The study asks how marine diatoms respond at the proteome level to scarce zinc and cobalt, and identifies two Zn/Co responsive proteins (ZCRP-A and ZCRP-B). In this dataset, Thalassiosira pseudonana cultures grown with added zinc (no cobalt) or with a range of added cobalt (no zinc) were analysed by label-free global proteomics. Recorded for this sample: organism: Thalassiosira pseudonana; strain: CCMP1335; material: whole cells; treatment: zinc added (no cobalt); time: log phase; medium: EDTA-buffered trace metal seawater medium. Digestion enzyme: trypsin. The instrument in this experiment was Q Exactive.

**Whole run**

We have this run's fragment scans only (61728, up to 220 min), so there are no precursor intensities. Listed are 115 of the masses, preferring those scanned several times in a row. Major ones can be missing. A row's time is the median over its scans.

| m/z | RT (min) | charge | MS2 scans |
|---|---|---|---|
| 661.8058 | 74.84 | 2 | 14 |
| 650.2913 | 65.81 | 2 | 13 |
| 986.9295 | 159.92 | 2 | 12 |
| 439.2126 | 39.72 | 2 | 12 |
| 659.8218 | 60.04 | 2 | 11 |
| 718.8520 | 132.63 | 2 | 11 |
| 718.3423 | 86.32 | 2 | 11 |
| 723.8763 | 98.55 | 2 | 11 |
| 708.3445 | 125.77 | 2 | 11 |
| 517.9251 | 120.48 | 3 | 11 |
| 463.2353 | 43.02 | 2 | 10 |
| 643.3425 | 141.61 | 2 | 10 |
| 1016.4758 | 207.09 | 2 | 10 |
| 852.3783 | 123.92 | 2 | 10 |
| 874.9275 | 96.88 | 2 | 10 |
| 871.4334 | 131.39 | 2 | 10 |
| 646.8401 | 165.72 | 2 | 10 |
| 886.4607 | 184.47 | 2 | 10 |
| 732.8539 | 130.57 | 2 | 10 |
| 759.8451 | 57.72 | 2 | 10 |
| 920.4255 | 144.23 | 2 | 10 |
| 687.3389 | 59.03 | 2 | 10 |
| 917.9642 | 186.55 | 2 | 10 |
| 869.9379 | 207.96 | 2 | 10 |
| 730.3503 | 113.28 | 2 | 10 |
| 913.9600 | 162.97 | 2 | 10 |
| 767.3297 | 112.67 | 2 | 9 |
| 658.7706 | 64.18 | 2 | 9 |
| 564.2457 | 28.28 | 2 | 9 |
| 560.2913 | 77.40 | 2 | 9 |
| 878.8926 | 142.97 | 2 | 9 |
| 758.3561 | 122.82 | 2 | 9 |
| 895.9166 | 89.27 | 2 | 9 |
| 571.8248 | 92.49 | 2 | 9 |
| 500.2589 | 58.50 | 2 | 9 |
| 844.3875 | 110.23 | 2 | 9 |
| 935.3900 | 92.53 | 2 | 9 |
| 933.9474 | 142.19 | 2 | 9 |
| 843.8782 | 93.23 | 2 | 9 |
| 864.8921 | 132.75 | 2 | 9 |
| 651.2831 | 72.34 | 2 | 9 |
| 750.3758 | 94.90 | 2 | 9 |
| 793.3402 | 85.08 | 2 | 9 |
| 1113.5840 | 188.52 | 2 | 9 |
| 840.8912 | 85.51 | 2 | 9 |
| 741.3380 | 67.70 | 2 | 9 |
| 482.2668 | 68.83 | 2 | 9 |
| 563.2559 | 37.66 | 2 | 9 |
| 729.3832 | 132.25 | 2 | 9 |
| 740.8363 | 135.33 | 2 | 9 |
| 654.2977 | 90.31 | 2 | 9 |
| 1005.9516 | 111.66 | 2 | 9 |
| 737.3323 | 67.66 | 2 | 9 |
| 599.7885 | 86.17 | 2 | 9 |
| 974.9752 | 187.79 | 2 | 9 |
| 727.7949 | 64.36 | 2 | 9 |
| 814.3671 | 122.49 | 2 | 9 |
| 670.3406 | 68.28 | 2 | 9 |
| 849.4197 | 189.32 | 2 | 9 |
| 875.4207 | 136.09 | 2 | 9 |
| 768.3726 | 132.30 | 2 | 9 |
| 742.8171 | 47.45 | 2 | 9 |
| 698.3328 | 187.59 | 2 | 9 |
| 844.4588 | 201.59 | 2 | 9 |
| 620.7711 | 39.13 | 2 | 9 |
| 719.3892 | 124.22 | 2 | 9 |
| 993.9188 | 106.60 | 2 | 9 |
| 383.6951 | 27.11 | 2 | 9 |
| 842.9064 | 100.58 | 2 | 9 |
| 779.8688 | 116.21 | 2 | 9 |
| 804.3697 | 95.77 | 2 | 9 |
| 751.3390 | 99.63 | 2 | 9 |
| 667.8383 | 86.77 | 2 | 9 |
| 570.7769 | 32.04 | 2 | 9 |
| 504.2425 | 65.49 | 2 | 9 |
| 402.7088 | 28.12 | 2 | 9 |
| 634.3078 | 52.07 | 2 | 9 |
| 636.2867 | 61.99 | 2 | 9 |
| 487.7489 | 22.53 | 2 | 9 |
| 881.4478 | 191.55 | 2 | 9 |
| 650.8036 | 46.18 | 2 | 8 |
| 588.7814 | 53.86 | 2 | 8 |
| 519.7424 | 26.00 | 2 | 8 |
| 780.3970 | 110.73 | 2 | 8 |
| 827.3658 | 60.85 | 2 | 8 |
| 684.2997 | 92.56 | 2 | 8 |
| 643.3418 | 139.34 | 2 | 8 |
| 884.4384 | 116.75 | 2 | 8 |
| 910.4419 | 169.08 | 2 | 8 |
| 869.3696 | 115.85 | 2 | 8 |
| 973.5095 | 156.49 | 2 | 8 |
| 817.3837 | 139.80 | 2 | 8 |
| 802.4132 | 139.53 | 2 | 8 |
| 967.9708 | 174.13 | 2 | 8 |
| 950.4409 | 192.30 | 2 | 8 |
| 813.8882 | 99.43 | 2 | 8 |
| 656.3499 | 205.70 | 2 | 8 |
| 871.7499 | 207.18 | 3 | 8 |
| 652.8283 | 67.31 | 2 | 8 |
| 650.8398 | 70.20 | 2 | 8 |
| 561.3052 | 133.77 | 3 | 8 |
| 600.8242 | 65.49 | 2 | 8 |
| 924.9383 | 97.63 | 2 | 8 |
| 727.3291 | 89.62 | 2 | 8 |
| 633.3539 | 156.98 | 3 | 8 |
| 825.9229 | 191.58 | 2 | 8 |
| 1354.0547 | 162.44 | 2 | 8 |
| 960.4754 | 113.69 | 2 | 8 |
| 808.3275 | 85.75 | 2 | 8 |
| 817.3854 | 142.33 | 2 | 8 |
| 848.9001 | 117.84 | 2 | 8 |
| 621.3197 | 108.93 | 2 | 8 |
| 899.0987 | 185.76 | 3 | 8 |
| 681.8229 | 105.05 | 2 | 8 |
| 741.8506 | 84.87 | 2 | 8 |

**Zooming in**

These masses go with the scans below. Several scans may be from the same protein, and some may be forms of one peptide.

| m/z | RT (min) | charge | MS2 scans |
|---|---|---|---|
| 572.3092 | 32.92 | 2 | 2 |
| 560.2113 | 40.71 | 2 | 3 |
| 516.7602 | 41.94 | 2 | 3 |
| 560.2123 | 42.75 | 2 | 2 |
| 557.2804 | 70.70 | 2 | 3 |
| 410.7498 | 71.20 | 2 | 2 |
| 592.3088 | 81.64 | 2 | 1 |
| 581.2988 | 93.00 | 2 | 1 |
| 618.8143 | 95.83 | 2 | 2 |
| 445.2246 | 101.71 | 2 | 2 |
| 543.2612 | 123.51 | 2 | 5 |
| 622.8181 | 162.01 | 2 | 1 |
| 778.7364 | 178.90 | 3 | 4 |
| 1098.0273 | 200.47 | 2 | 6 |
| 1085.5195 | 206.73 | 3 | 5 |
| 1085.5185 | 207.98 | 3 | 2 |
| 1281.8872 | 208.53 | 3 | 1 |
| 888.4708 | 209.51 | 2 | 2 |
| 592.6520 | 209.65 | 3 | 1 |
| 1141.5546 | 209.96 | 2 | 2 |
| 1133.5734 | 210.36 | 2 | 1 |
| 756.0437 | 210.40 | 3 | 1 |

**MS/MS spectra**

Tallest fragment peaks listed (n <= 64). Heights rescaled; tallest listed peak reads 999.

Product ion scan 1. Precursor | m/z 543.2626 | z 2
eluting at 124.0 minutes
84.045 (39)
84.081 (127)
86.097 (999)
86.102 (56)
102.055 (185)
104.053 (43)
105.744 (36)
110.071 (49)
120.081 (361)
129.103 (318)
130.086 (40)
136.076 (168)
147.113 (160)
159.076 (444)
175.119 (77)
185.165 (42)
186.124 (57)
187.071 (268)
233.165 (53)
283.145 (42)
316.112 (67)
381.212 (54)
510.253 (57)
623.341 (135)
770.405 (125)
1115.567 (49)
Likeliest peptide: DAEFIESFK [99%]
Protein: Argininosuccinate synthase (ASSY, B5YLI4, Thalassiosira pseudonana)
Annotation: 84.045 = imm. E-H2O, 84.081 = imm. K-NH3, 86.097 = imm. L/I, 102.055 = imm. E, 120.081 = imm. F, 129.103 = y1-H2O, 130.086 = y1-NH3, 147.113 = y1, 159.076 = a2, 187.071 = b2, 316.112 = b3, 381.212 = y3, 510.253 = y4, 623.341 = y5, 770.405 = y6

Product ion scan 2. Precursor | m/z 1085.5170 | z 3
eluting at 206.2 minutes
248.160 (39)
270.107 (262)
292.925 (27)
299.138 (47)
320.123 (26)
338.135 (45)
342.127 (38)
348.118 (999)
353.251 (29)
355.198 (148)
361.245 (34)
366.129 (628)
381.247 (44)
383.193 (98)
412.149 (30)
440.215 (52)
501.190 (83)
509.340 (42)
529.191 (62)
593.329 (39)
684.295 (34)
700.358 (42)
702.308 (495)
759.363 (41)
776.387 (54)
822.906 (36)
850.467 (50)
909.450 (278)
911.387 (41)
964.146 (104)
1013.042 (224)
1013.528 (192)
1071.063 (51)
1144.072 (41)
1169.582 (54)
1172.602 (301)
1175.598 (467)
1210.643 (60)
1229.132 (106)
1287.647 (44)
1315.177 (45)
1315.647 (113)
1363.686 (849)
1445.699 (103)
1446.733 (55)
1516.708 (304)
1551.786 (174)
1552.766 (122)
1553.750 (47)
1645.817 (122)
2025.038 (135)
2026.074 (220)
Likeliest peptide: DSYYPGDIGFDPLGLKPEDPEELNTMITK [90%]
Protein: Fucoxanthin chlorophyll a/c protein, LI818 clade (Lhcx2, B8CGG2, Thalassiosira pseudonana)
Annotation: 248.160 = y2, 270.107 = PGD internal, 320.123 = GFD internal, 338.135 = a3, 342.127 = PED internal, 348.118 = b3-H2O, 355.198 = KPE internal, 361.245 = y3, 366.129 = b3, 381.247 = PLGL internal, 383.193 = PGDI internal, 440.215 = PGDIG internal, 529.191 = b4, 593.329 = y5, 822.906 = y14^2, 909.450 = b17-H2O^2, 911.387 = b8, 1013.042 = y18^2, 1144.072 = y20^2, 1172.602 = y21^2, 1175.598 = y10, 1229.132 = y22^2, 1315.177 = y24^2, 1363.686 = y25^2, 1516.708 = y13, 2025.038 = y18

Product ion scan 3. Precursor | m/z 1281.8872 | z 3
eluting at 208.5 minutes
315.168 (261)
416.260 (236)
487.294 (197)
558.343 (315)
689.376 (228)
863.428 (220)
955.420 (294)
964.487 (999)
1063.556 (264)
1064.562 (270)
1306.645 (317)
Likeliest peptide: SNLYEYGQYNGVADASDC[Carbamidomethyl]AEAC[Carbamidomethyl]VNEVTSSMAAQLR [90%]
Protein: WSC domain-containing protein (THAPSDRAFT_23684, B8C6H5, Thalassiosira pseudonana)
Annotation: 315.168 = b3, 416.260 = y3, 487.294 = y4, 558.343 = y5, 689.376 = y6, 863.428 = y8, 955.420 = b8, 964.487 = y9, 1063.556 = y10, 1064.562 = y10 iso1, 1306.645 = y12

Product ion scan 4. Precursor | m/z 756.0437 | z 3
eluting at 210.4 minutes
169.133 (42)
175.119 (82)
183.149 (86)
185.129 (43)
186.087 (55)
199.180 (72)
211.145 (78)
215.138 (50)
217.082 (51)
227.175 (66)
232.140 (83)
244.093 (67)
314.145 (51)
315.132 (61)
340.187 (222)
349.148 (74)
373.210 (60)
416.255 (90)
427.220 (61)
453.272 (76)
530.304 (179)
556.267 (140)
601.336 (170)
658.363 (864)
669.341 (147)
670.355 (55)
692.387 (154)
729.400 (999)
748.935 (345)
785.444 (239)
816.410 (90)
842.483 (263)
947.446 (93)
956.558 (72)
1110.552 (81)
Likeliest peptide: TDPLELFMYANEIAGANAIGR [99%]
Protein: Argininosuccinate synthase (ASSY, B5YLI4, Thalassiosira pseudonana)
Annotation: 175.119 = y1, 183.149 = PL-CO internal, 185.129 = IA internal, 186.087 = AN internal, 211.145 = PL internal, 217.082 = b2, 232.140 = y2, 244.093 = NE internal, 314.145 = AGAN internal, 340.187 = PLE internal, 349.148 = YAN internal, 416.255 = y4, 427.220 = b4, 453.272 = PLEL internal, 530.304 = y5, 556.267 = b5, 601.336 = y6, 658.363 = y7, 669.341 = b6, 729.400 = y8, 816.410 = b7, 842.483 = y9, 947.446 = b8

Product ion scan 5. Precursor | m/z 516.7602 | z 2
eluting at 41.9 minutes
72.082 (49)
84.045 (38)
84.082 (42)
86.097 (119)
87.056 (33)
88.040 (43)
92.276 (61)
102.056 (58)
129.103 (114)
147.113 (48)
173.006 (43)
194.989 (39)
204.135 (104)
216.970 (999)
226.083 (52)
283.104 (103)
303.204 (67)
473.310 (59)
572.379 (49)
Likeliest peptide: ENGC[Carbamidomethyl]VAVVGK [99%]
Protein: Proteasome subunit alpha type (PSA1, B8C5K1, Thalassiosira pseudonana)
Annotation: 72.082 = imm. V, 84.045 = imm. E-H2O, 84.082 = imm. K-NH3, 87.056 = imm. N, 102.056 = a1, 129.103 = y1-H2O, 147.113 = y1, 204.135 = y2, 226.083 = b2-H2O, 283.104 = b3-H2O, 303.204 = y3, 473.310 = y5, 572.379 = y6

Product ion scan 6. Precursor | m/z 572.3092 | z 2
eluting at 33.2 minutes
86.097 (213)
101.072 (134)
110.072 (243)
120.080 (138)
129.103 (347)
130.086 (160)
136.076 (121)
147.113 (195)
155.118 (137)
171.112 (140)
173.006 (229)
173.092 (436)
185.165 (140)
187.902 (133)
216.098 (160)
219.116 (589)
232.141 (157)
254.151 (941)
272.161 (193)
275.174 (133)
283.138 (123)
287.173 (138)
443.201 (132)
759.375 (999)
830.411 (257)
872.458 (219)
Likeliest peptide: ATVIGANNQAGK [90%]
Protein: Proteasome subunit alpha type (PSA4, B8C0E7, Thalassiosira pseudonana)
Annotation: 86.097 = imm. L/I, 101.072 = imm. Q, 129.103 = y1-H2O, 130.086 = y1-NH3, 147.113 = y1, 171.112 = IG internal, 173.092 = b2, 254.151 = b3-H2O, 272.161 = b3, 275.174 = y3, 759.375 = y8, 872.458 = y9

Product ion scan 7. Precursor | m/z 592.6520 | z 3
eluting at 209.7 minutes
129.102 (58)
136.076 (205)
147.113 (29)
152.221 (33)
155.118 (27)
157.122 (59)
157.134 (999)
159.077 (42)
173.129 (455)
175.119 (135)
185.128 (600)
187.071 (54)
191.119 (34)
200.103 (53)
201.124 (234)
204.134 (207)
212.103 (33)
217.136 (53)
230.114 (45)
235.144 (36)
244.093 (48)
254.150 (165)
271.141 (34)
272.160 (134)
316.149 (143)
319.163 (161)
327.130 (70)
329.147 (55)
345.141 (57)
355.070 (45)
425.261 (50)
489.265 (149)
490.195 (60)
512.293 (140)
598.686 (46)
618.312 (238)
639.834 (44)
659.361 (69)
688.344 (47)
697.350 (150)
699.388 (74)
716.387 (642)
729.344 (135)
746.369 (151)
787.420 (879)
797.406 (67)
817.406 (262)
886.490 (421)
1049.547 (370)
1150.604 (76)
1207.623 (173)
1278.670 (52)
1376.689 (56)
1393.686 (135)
Likeliest peptide: LAMLAAAGFLAQEAVDGK [99%]
Protein: Fucoxanthin chlorophyll a/c protein, LI818 clade (Lhcx2, B8CGG2, Thalassiosira pseudonana)
Annotation: 129.102 = y1-H2O, 147.113 = y1, 157.134 = a2, 185.128 = b2, 200.103 = AQ internal, 204.134 = y2, 271.141 = AAAG internal, 319.163 = y3, 329.147 = AQE internal, 489.265 = y5, 618.312 = y6, 699.388 = b8, 729.344 = y7-NH3, 746.369 = y7, 817.406 = y8

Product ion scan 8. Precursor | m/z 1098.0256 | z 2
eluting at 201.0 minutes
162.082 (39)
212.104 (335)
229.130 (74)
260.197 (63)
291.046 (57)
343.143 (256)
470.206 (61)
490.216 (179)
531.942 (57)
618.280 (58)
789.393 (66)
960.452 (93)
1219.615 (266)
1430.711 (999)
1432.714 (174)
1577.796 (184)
Likeliest peptide: GAFPNMFPNPQFLEESEIK [90%]
Protein: Fucoxanthin chlorophyll a/c light-harvesting protein (Lhcr10, B8C2Y4, Thalassiosira pseudonana)
Annotation: 212.104 = PN internal, 260.197 = y2, 343.143 = PNM internal, 470.206 = b5-NH3, 618.280 = b6, 789.393 = y13^2, 960.452 = y16^2, 1219.615 = y10, 1430.711 = y12, 1577.796 = y13

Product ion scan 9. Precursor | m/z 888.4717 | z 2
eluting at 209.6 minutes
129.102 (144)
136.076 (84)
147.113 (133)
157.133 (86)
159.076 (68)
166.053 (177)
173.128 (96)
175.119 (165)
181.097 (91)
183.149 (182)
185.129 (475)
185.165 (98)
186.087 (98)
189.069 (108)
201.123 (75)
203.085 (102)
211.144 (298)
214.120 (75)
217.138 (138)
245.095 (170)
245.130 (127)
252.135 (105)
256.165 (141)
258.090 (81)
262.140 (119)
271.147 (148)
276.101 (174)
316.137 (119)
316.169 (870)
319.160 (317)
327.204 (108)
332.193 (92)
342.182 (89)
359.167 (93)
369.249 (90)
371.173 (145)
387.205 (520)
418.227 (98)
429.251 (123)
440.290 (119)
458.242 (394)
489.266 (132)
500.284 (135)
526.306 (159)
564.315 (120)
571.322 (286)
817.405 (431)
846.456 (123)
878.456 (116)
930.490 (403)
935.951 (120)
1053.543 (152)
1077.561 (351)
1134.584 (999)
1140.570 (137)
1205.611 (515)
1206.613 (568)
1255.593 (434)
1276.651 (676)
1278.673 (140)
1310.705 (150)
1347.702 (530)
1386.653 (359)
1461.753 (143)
The same neutral mass as scan 7, in a different charge state and at about the same time. Recurring here: scan 7's b2, y1, y3, y5 and y8.
Likeliest peptide: LAMLAAAGFLAQEAVDGK [98%]
Protein: Fucoxanthin chlorophyll a/c protein, LI818 clade (Lhcx2, B8CGG2, Thalassiosira pseudonana)
Annotation: 129.102 = y1-H2O, 147.113 = y1, 157.133 = a2, 185.129 = b2, 203.085 = AM internal, 214.120 = AAA internal, 217.138 = ML-CO internal, 245.130 = ML internal, 256.165 = LAA internal, 316.169 = b3, 319.160 = y3, 327.204 = LAAA internal, 387.205 = AMLA internal, 418.227 = y4, 429.251 = b4, 489.266 = y5, 500.284 = b5, 571.322 = b6, 817.405 = y8, 846.456 = b9, 930.490 = y9, 1077.561 = y10, 1134.584 = y11, 1205.611 = y12, 1206.613 = y12 iso1, 1276.651 = y13, 1347.702 = y14

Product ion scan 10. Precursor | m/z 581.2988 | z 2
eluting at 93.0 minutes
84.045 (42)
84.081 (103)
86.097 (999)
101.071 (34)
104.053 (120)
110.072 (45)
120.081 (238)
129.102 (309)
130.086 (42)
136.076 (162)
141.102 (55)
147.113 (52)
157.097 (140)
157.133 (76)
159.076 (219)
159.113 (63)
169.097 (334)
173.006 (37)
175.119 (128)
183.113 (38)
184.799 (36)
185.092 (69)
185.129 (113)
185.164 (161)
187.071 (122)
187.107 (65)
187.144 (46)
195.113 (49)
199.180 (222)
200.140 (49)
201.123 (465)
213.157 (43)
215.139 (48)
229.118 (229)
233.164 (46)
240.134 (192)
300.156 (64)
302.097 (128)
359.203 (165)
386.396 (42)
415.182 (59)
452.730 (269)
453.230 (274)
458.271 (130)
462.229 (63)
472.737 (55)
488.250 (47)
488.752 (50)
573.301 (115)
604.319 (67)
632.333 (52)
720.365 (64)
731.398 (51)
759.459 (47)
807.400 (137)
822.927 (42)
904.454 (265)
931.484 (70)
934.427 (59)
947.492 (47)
Likeliest peptide: VSAPSFDVPSR [99%]
Protein: Uncharacterized protein (THAPSDRAFT_262032, B8C0Z7, Thalassiosira pseudonana)
Annotation: 120.081 = imm. F, 159.113 = a2, 169.097 = b2-H2O, 175.119 = y1, 187.107 = b2, 240.134 = b3-H2O, 359.203 = y3, 452.730 = y8^2, 453.230 = y8^2 iso1, 458.271 = y4, 488.250 = y9^2, 488.752 = y9^2 iso1, 573.301 = y5, 720.365 = y6, 807.400 = y7, 904.454 = y8
Further peaks fit a co-eluting peptide: DIADIVAGSGNK/2 at m/z 580.30, with 147.113 = y1, 229.118 = b2, 300.156 = b3, 415.182 = b4, 462.229 = y5, 632.333 = y7, 931.484 = y10

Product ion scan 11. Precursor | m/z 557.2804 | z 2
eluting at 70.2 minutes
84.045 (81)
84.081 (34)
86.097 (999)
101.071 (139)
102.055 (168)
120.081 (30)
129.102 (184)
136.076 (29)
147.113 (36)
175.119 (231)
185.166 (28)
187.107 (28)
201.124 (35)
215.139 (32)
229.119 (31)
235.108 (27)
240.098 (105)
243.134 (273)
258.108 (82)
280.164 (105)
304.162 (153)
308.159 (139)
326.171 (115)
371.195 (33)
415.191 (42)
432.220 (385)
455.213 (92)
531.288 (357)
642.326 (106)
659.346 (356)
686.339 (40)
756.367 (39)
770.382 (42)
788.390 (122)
Likeliest peptide: no confident match

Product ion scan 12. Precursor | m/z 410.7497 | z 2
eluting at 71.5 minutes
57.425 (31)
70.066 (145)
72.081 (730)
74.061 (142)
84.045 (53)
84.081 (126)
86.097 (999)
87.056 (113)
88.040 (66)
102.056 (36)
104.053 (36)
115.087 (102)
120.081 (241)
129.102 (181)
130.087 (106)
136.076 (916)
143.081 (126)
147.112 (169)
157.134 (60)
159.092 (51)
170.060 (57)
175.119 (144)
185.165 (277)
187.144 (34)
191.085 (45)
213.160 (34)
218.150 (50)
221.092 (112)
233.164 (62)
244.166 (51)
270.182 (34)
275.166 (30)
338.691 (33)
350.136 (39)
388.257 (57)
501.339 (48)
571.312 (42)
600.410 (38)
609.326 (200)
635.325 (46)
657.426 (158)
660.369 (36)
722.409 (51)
Likeliest peptide: YGVIAVAK [99%]
Protein: Uncharacterized protein (THAPSDRAFT_24220, B8C9P5, Thalassiosira pseudonana)
Annotation: 72.081 = imm. V, 84.081 = imm. K-NH3, 86.097 = imm. L/I, 129.102 = y1-H2O, 130.087 = y1-NH3, 136.076 = imm. Y, 147.112 = y1, 185.165 = VI-CO internal, 213.160 = VI internal, 218.150 = y2, 221.092 = b2, 270.182 = GVI internal, 388.257 = y4, 501.339 = y5, 600.410 = y6, 657.426 = y7

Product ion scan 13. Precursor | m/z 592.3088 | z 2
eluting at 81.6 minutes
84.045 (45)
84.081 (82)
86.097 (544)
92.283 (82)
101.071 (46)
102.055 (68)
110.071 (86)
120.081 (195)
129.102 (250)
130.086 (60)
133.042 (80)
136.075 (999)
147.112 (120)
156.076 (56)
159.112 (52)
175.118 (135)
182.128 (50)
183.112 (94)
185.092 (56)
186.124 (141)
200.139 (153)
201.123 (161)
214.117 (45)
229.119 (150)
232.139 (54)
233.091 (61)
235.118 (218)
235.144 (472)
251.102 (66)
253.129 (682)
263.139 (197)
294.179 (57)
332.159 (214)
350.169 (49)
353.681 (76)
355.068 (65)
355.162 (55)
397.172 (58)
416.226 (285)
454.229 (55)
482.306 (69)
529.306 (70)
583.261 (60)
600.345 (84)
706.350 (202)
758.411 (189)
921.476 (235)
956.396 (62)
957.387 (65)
Likeliest peptide: YVYGTAIPSGR [99%]
Protein: Proteasome subunit alpha type (PSA1, B8C5K1, Thalassiosira pseudonana)
Annotation: 86.097 = imm. L/I, 136.075 = imm. Y, 175.118 = y1, 185.092 = PS internal, 232.139 = y2, 235.144 = a2, 263.139 = b2, 416.226 = y4, 529.306 = y5, 600.345 = y6, 758.411 = y8, 921.476 = y9

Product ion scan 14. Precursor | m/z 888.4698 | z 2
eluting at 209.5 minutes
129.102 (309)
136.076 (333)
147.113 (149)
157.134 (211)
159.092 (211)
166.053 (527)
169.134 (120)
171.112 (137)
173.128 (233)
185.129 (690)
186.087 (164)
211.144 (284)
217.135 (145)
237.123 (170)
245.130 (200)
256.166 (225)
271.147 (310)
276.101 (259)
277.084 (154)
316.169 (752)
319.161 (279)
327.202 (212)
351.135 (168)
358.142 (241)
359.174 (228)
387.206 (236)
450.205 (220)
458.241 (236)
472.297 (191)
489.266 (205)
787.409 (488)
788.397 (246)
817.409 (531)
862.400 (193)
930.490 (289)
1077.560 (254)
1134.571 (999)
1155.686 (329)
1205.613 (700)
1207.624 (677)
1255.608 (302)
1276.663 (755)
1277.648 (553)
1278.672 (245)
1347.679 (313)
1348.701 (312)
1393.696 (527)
The same precursor as scan 9 and at about the same time. Shared peaks include that scan's y5, y8, y9, y10, y11, y12, y13 and y14.
Likeliest peptide: LAMLAAAGFLAQEAVDGK [99%]
Protein: Fucoxanthin chlorophyll a/c protein, LI818 clade (Lhcx2, B8CGG2, Thalassiosira pseudonana)
Annotation: 129.102 = y1-H2O, 147.113 = y1, 157.134 = a2, 171.112 = AV internal, 185.129 = b2, 217.135 = ML-CO internal, 245.130 = ML internal, 256.166 = LAA internal, 316.169 = b3, 319.161 = y3, 327.202 = LAAA internal, 387.206 = AMLA internal, 489.266 = y5, 787.409 = y16-H2O^2, 817.409 = y8, 930.490 = y9, 1077.560 = y10, 1134.571 = y11, 1205.613 = y12, 1276.663 = y13, 1347.679 = y14

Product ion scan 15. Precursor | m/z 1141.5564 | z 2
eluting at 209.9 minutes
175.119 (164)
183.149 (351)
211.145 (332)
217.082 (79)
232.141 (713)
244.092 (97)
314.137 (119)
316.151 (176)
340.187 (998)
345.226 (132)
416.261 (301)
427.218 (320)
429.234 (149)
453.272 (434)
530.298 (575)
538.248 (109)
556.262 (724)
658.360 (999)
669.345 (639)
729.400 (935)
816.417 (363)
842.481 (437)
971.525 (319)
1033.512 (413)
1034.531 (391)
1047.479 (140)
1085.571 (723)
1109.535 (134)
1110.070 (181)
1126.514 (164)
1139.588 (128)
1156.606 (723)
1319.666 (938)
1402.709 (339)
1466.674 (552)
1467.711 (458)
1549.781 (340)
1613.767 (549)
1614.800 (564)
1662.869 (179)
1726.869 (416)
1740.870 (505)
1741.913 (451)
Compared with scan 4, this peptide measures about 15.99 Da heavier. Shared peaks include scan 4's b7, y1, y2, y4, y5, y7, y8 and y9.
Likeliest peptide: TDPLELFM[Oxidation]YANEIAGANAIGR [99%]
Protein: Argininosuccinate synthase (ASSY, B5YLI4, Thalassiosira pseudonana)
Annotation: 175.119 = y1, 183.149 = PL-CO internal, 211.145 = PL internal, 217.082 = b2, 232.141 = y2, 244.092 = NE internal, 314.137 = b3, 340.187 = PLE internal, 345.226 = y3, 416.261 = y4, 427.218 = b4, 453.272 = PLEL internal, 530.298 = y5, 538.248 = b5-H2O, 556.262 = b5, 658.360 = y7, 669.345 = b6, 729.400 = y8, 816.417 = b7, 842.481 = y9, 971.525 = y10, 1033.512 = y19^2, 1085.571 = y11, 1126.514 = b9, 1139.588 = y12-NH3, 1156.606 = y12, 1319.666 = y13, 1402.709 = y14-CH4SO, 1549.781 = y15-CH4SO, 1613.767 = y15, 1662.869 = y16-CH4SO, 1726.869 = y16

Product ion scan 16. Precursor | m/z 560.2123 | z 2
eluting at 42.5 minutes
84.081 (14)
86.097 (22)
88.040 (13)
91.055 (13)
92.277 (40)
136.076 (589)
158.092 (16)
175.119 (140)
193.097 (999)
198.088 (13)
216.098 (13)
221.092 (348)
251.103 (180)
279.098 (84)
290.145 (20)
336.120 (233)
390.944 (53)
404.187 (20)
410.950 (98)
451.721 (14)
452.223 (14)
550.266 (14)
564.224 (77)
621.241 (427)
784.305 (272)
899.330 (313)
Likeliest peptide: GYDYGC[Carbamidomethyl]NDR [99%]
Protein: WSC domain-containing protein (THAPSDRAFT_23684, B8C6H5, Thalassiosira pseudonana)
Annotation: 88.040 = imm. D, 136.076 = imm. Y, 158.092 = y1-NH3, 175.119 = y1, 193.097 = a2, 221.092 = b2, 251.103 = YD-CO internal, 279.098 = YD internal, 290.145 = y2, 336.120 = b3, 404.187 = y3, 564.224 = y4, 621.241 = y5, 784.305 = y6, 899.330 = y7

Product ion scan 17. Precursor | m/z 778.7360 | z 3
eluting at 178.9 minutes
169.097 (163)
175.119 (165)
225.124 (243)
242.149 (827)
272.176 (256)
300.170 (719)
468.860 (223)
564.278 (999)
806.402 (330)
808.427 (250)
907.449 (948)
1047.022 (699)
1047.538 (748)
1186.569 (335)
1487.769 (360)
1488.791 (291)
Likeliest peptide: LQSENFKPLEQLTLEPYER [90%]
Protein: rRNA 2'-O-methyltransferase fibrillarin (THAPSDRAFT_9442, B8CBC2, Thalassiosira pseudonana)
Annotation: 175.119 = y1, 225.124 = b2-NH3, 242.149 = b2, 564.278 = y4, 806.402 = y6, 907.449 = y7, 1047.022 = y17^2, 1487.769 = y12

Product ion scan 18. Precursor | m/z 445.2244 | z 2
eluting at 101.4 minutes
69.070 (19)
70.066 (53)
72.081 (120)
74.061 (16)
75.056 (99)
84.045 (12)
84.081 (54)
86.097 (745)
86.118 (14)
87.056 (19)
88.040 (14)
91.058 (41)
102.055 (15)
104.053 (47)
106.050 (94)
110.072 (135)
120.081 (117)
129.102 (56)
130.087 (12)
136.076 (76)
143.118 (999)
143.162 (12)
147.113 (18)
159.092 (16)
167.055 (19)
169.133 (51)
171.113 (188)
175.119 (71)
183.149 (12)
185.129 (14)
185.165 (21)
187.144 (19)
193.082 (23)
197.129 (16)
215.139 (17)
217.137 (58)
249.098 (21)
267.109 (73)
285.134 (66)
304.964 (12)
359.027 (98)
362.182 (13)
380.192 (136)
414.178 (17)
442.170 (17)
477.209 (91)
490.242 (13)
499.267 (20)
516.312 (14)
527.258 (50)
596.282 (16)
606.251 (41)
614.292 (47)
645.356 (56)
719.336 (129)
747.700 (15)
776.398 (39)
Likeliest peptide: GILEHFSS [95%]
Protein: Fucoxanthin chlorophyll a/c protein, LI818 clade (Lhcx2, B8CGG2, Thalassiosira pseudonana)
Annotation: 84.045 = imm. E-H2O, 86.097 = imm. L/I, 88.040 = y1-H2O, 102.055 = imm. E, 106.050 = y1, 110.072 = imm. H, 120.081 = imm. F, 143.118 = a2, 171.113 = b2, 193.082 = y2, 249.098 = EH-H2O internal, 267.109 = EH internal, 285.134 = HF internal, 362.182 = LEH-H2O internal, 380.192 = LEH internal, 414.178 = EHF internal, 477.209 = y4, 527.258 = LEHF internal, 606.251 = y5, 719.336 = y6

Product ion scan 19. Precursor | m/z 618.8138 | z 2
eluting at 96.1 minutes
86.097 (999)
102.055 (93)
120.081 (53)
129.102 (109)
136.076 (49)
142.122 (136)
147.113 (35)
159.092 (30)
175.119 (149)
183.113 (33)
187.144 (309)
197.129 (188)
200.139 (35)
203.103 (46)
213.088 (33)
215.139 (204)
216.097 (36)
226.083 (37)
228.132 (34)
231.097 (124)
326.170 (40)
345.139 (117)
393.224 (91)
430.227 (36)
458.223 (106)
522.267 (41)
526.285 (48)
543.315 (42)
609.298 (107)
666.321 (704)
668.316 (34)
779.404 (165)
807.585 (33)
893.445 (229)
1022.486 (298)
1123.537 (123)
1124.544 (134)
Likeliest peptide: ITENLGSEFAR [99%]
Protein: Argininosuccinate synthase (ASSY, B5YLI4, Thalassiosira pseudonana)
Annotation: 86.097 = imm. L/I, 102.055 = imm. E, 120.081 = imm. F, 175.119 = y1, 187.144 = a2, 197.129 = b2-H2O, 200.139 = NL-CO internal, 203.103 = TE-CO internal, 213.088 = TE-H2O internal, 215.139 = b2, 228.132 = NL internal, 231.097 = TE internal, 326.170 = b3-H2O, 345.139 = TEN internal, 393.224 = y3, 430.227 = a4, 458.223 = b4, 522.267 = y4, 609.298 = y5, 666.321 = y6, 779.404 = y7, 893.445 = y8, 1022.486 = y9, 1123.537 = y10, 1124.544 = y10 iso1

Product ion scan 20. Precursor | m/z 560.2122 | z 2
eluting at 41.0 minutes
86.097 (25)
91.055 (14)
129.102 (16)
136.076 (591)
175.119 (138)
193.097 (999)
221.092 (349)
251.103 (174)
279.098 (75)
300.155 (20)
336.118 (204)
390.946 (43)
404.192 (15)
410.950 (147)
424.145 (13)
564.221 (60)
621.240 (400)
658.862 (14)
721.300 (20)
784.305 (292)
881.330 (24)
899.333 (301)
Same precursor as scan 16, but 2 min earlier. Recurring here: scan 16's b2, b3, y1, y3, y4, y5, y6 and y7.
Likeliest peptide: GYDYGC[Carbamidomethyl]NDR [99%]
Protein: WSC domain-containing protein (THAPSDRAFT_23684, B8C6H5, Thalassiosira pseudonana)
Annotation: 136.076 = imm. Y, 175.119 = y1, 193.097 = a2, 221.092 = b2, 251.103 = YD-CO internal, 279.098 = YD internal, 336.118 = b3, 404.192 = y3, 564.221 = y4, 621.240 = y5, 784.305 = y6, 881.330 = y7-H2O, 899.333 = y7

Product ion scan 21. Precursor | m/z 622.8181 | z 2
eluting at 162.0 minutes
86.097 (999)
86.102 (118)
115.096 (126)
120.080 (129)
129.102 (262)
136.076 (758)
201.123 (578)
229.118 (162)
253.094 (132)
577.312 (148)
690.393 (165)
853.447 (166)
Likeliest peptide: DIYYLFAPSR [90%]
Protein: HSP90 domain-containing protein (THAPSDRAFT_39149, B8BR34, Thalassiosira pseudonana)
Annotation: 86.097 = imm. L/I, 120.080 = imm. F, 136.076 = imm. Y, 201.123 = a2, 229.118 = b2, 577.312 = y5, 690.393 = y6, 853.447 = y7

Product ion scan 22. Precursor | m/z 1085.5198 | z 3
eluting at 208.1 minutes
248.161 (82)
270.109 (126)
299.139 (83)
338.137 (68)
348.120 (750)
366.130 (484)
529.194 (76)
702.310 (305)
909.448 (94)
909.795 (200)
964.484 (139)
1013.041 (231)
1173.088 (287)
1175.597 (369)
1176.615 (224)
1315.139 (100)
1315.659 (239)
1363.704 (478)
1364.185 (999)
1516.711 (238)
The same precursor as scan 2, but 2 min later. Shared peaks include scan 2's b3, b4, y2, y10, y13, y18^2 and y25^2.
Likeliest peptide: DSYYPGDIGFDPLGLKPEDPEELNTMITK [90%]
Protein: Fucoxanthin chlorophyll a/c protein, LI818 clade (Lhcx2, B8CGG2, Thalassiosira pseudonana)
Annotation: 248.161 = y2, 270.109 = PGD internal, 338.137 = a3, 348.120 = b3-H2O, 366.130 = b3, 529.194 = b4, 909.448 = b17-H2O^2, 1013.041 = y18^2, 1175.597 = y10, 1315.139 = y24^2, 1363.704 = y25^2, 1516.711 = y13

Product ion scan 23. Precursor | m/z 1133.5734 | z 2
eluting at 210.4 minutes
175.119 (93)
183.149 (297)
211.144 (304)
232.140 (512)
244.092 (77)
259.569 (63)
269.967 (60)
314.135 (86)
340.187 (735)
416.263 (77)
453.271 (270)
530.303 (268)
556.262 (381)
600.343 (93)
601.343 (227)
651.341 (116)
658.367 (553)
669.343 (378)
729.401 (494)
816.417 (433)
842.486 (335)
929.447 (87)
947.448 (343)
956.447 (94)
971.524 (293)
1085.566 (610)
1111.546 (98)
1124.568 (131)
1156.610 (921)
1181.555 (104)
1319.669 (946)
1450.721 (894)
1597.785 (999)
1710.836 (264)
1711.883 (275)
The same neutral mass as scan 4, at another charge and at about the same time. Shared peaks include that scan's y1, y2, y4, y5, y6, y7, y8 and y9.
Likeliest peptide: TDPLELFMYANEIAGANAIGR [90%]
Protein: Argininosuccinate synthase (ASSY, B5YLI4, Thalassiosira pseudonana)
Annotation: 175.119 = y1, 183.149 = PL-CO internal, 211.144 = PL internal, 232.140 = y2, 244.092 = NE internal, 314.135 = b3, 340.187 = PLE internal, 416.263 = y4, 453.271 = PLEL internal, 530.303 = y5, 556.262 = b5, 600.343 = PLELF internal, 601.343 = y6, 651.341 = b6-H2O, 658.367 = y7, 669.343 = b6, 729.401 = y8, 816.417 = b7, 842.486 = y9, 929.447 = b8-H2O, 947.448 = b8, 971.524 = y10, 1085.566 = y11, 1124.568 = p-H2O^2, 1156.610 = y12, 1181.555 = b10, 1319.669 = y13, 1450.721 = y14, 1597.785 = y15

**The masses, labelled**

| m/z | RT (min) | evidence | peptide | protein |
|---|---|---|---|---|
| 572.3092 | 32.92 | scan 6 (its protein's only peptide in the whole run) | ATVIGANNQAGK | PSA4 (rests on one peptide) |
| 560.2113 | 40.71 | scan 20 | GYDYGC[Carbamidomethyl]NDR | WSC domain-containing protein (B8C6H5) |
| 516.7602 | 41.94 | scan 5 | ENGC[Carbamidomethyl]VAVVGK | PSA1 |
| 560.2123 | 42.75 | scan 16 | GYDYGC[Carbamidomethyl]NDR | WSC domain-containing protein (B8C6H5) |
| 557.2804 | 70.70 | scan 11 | not assigned | - |
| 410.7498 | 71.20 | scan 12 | YGVIAVAK | Uncharacterized protein (B8C9P5) |
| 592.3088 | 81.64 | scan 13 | YVYGTAIPSGR | PSA1 |
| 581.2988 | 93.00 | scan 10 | VSAPSFDVPSR | Uncharacterized protein (B8C0Z7) |
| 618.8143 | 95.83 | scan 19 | ITENLGSEFAR | ASSY |
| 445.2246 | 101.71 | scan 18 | GILEHFSS | Lhcx2 |
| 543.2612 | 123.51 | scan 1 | DAEFIESFK | ASSY |
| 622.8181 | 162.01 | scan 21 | DIYYLFAPSR | HSP90 domain-containing protein (B8BR34) |
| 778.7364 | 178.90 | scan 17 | LQSENFKPLEQLTLEPYER | rRNA 2'-O-methyltransferase fibrillarin (B8CBC2) |
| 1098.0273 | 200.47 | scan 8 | GAFPNMFPNPQFLEESEIK | Lhcr10 |
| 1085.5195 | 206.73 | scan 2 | DSYYPGDIGFDPLGLKPEDPEELNTMITK | Lhcx2 |
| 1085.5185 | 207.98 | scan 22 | DSYYPGDIGFDPLGLKPEDPEELNTMITK | Lhcx2 |
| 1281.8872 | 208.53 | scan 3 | SNLYEYGQYNGVADASDC[Carbamidomethyl]AEAC[Carbamidomethyl]VNEVTSSMAAQLR | WSC domain-containing protein (B8C6H5) |
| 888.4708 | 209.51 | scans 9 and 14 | LAMLAAAGFLAQEAVDGK | Lhcx2 |
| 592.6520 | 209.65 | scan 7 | LAMLAAAGFLAQEAVDGK | Lhcx2 |
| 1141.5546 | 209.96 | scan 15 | TDPLELFM[Oxidation]YANEIAGANAIGR | ASSY |
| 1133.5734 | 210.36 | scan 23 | TDPLELFMYANEIAGANAIGR | ASSY |
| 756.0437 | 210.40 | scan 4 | TDPLELFMYANEIAGANAIGR | ASSY |

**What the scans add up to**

- Scans 1, 4, 15, 19 and 23: 3 peptides of Argininosuccinate synthase (ASSY, B5YLI4, Thalassiosira pseudonana). These scans cover residues 150-158, 246-266 and 310-320 of its 418 residues.
- Scans 2, 7, 9, 14, 18 and 22: 3 peptides of Fucoxanthin chlorophyll a/c protein, LI818 clade (Lhcx2, B8CGG2, Thalassiosira pseudonana). These scans cover residues 149-177 and 184-209 of its 209 residues.
- Scans 3, 16 and 20: 2 peptides of WSC domain-containing protein (THAPSDRAFT_23684, B8C6H5, Thalassiosira pseudonana). These scans cover residues 68-111 of its 176 residues.
- Scans 5 and 13: 2 peptides of Proteasome subunit alpha type (PSA1, B8C5K1, Thalassiosira pseudonana). These scans cover residues 97-107 and 208-217 of its 272 residues.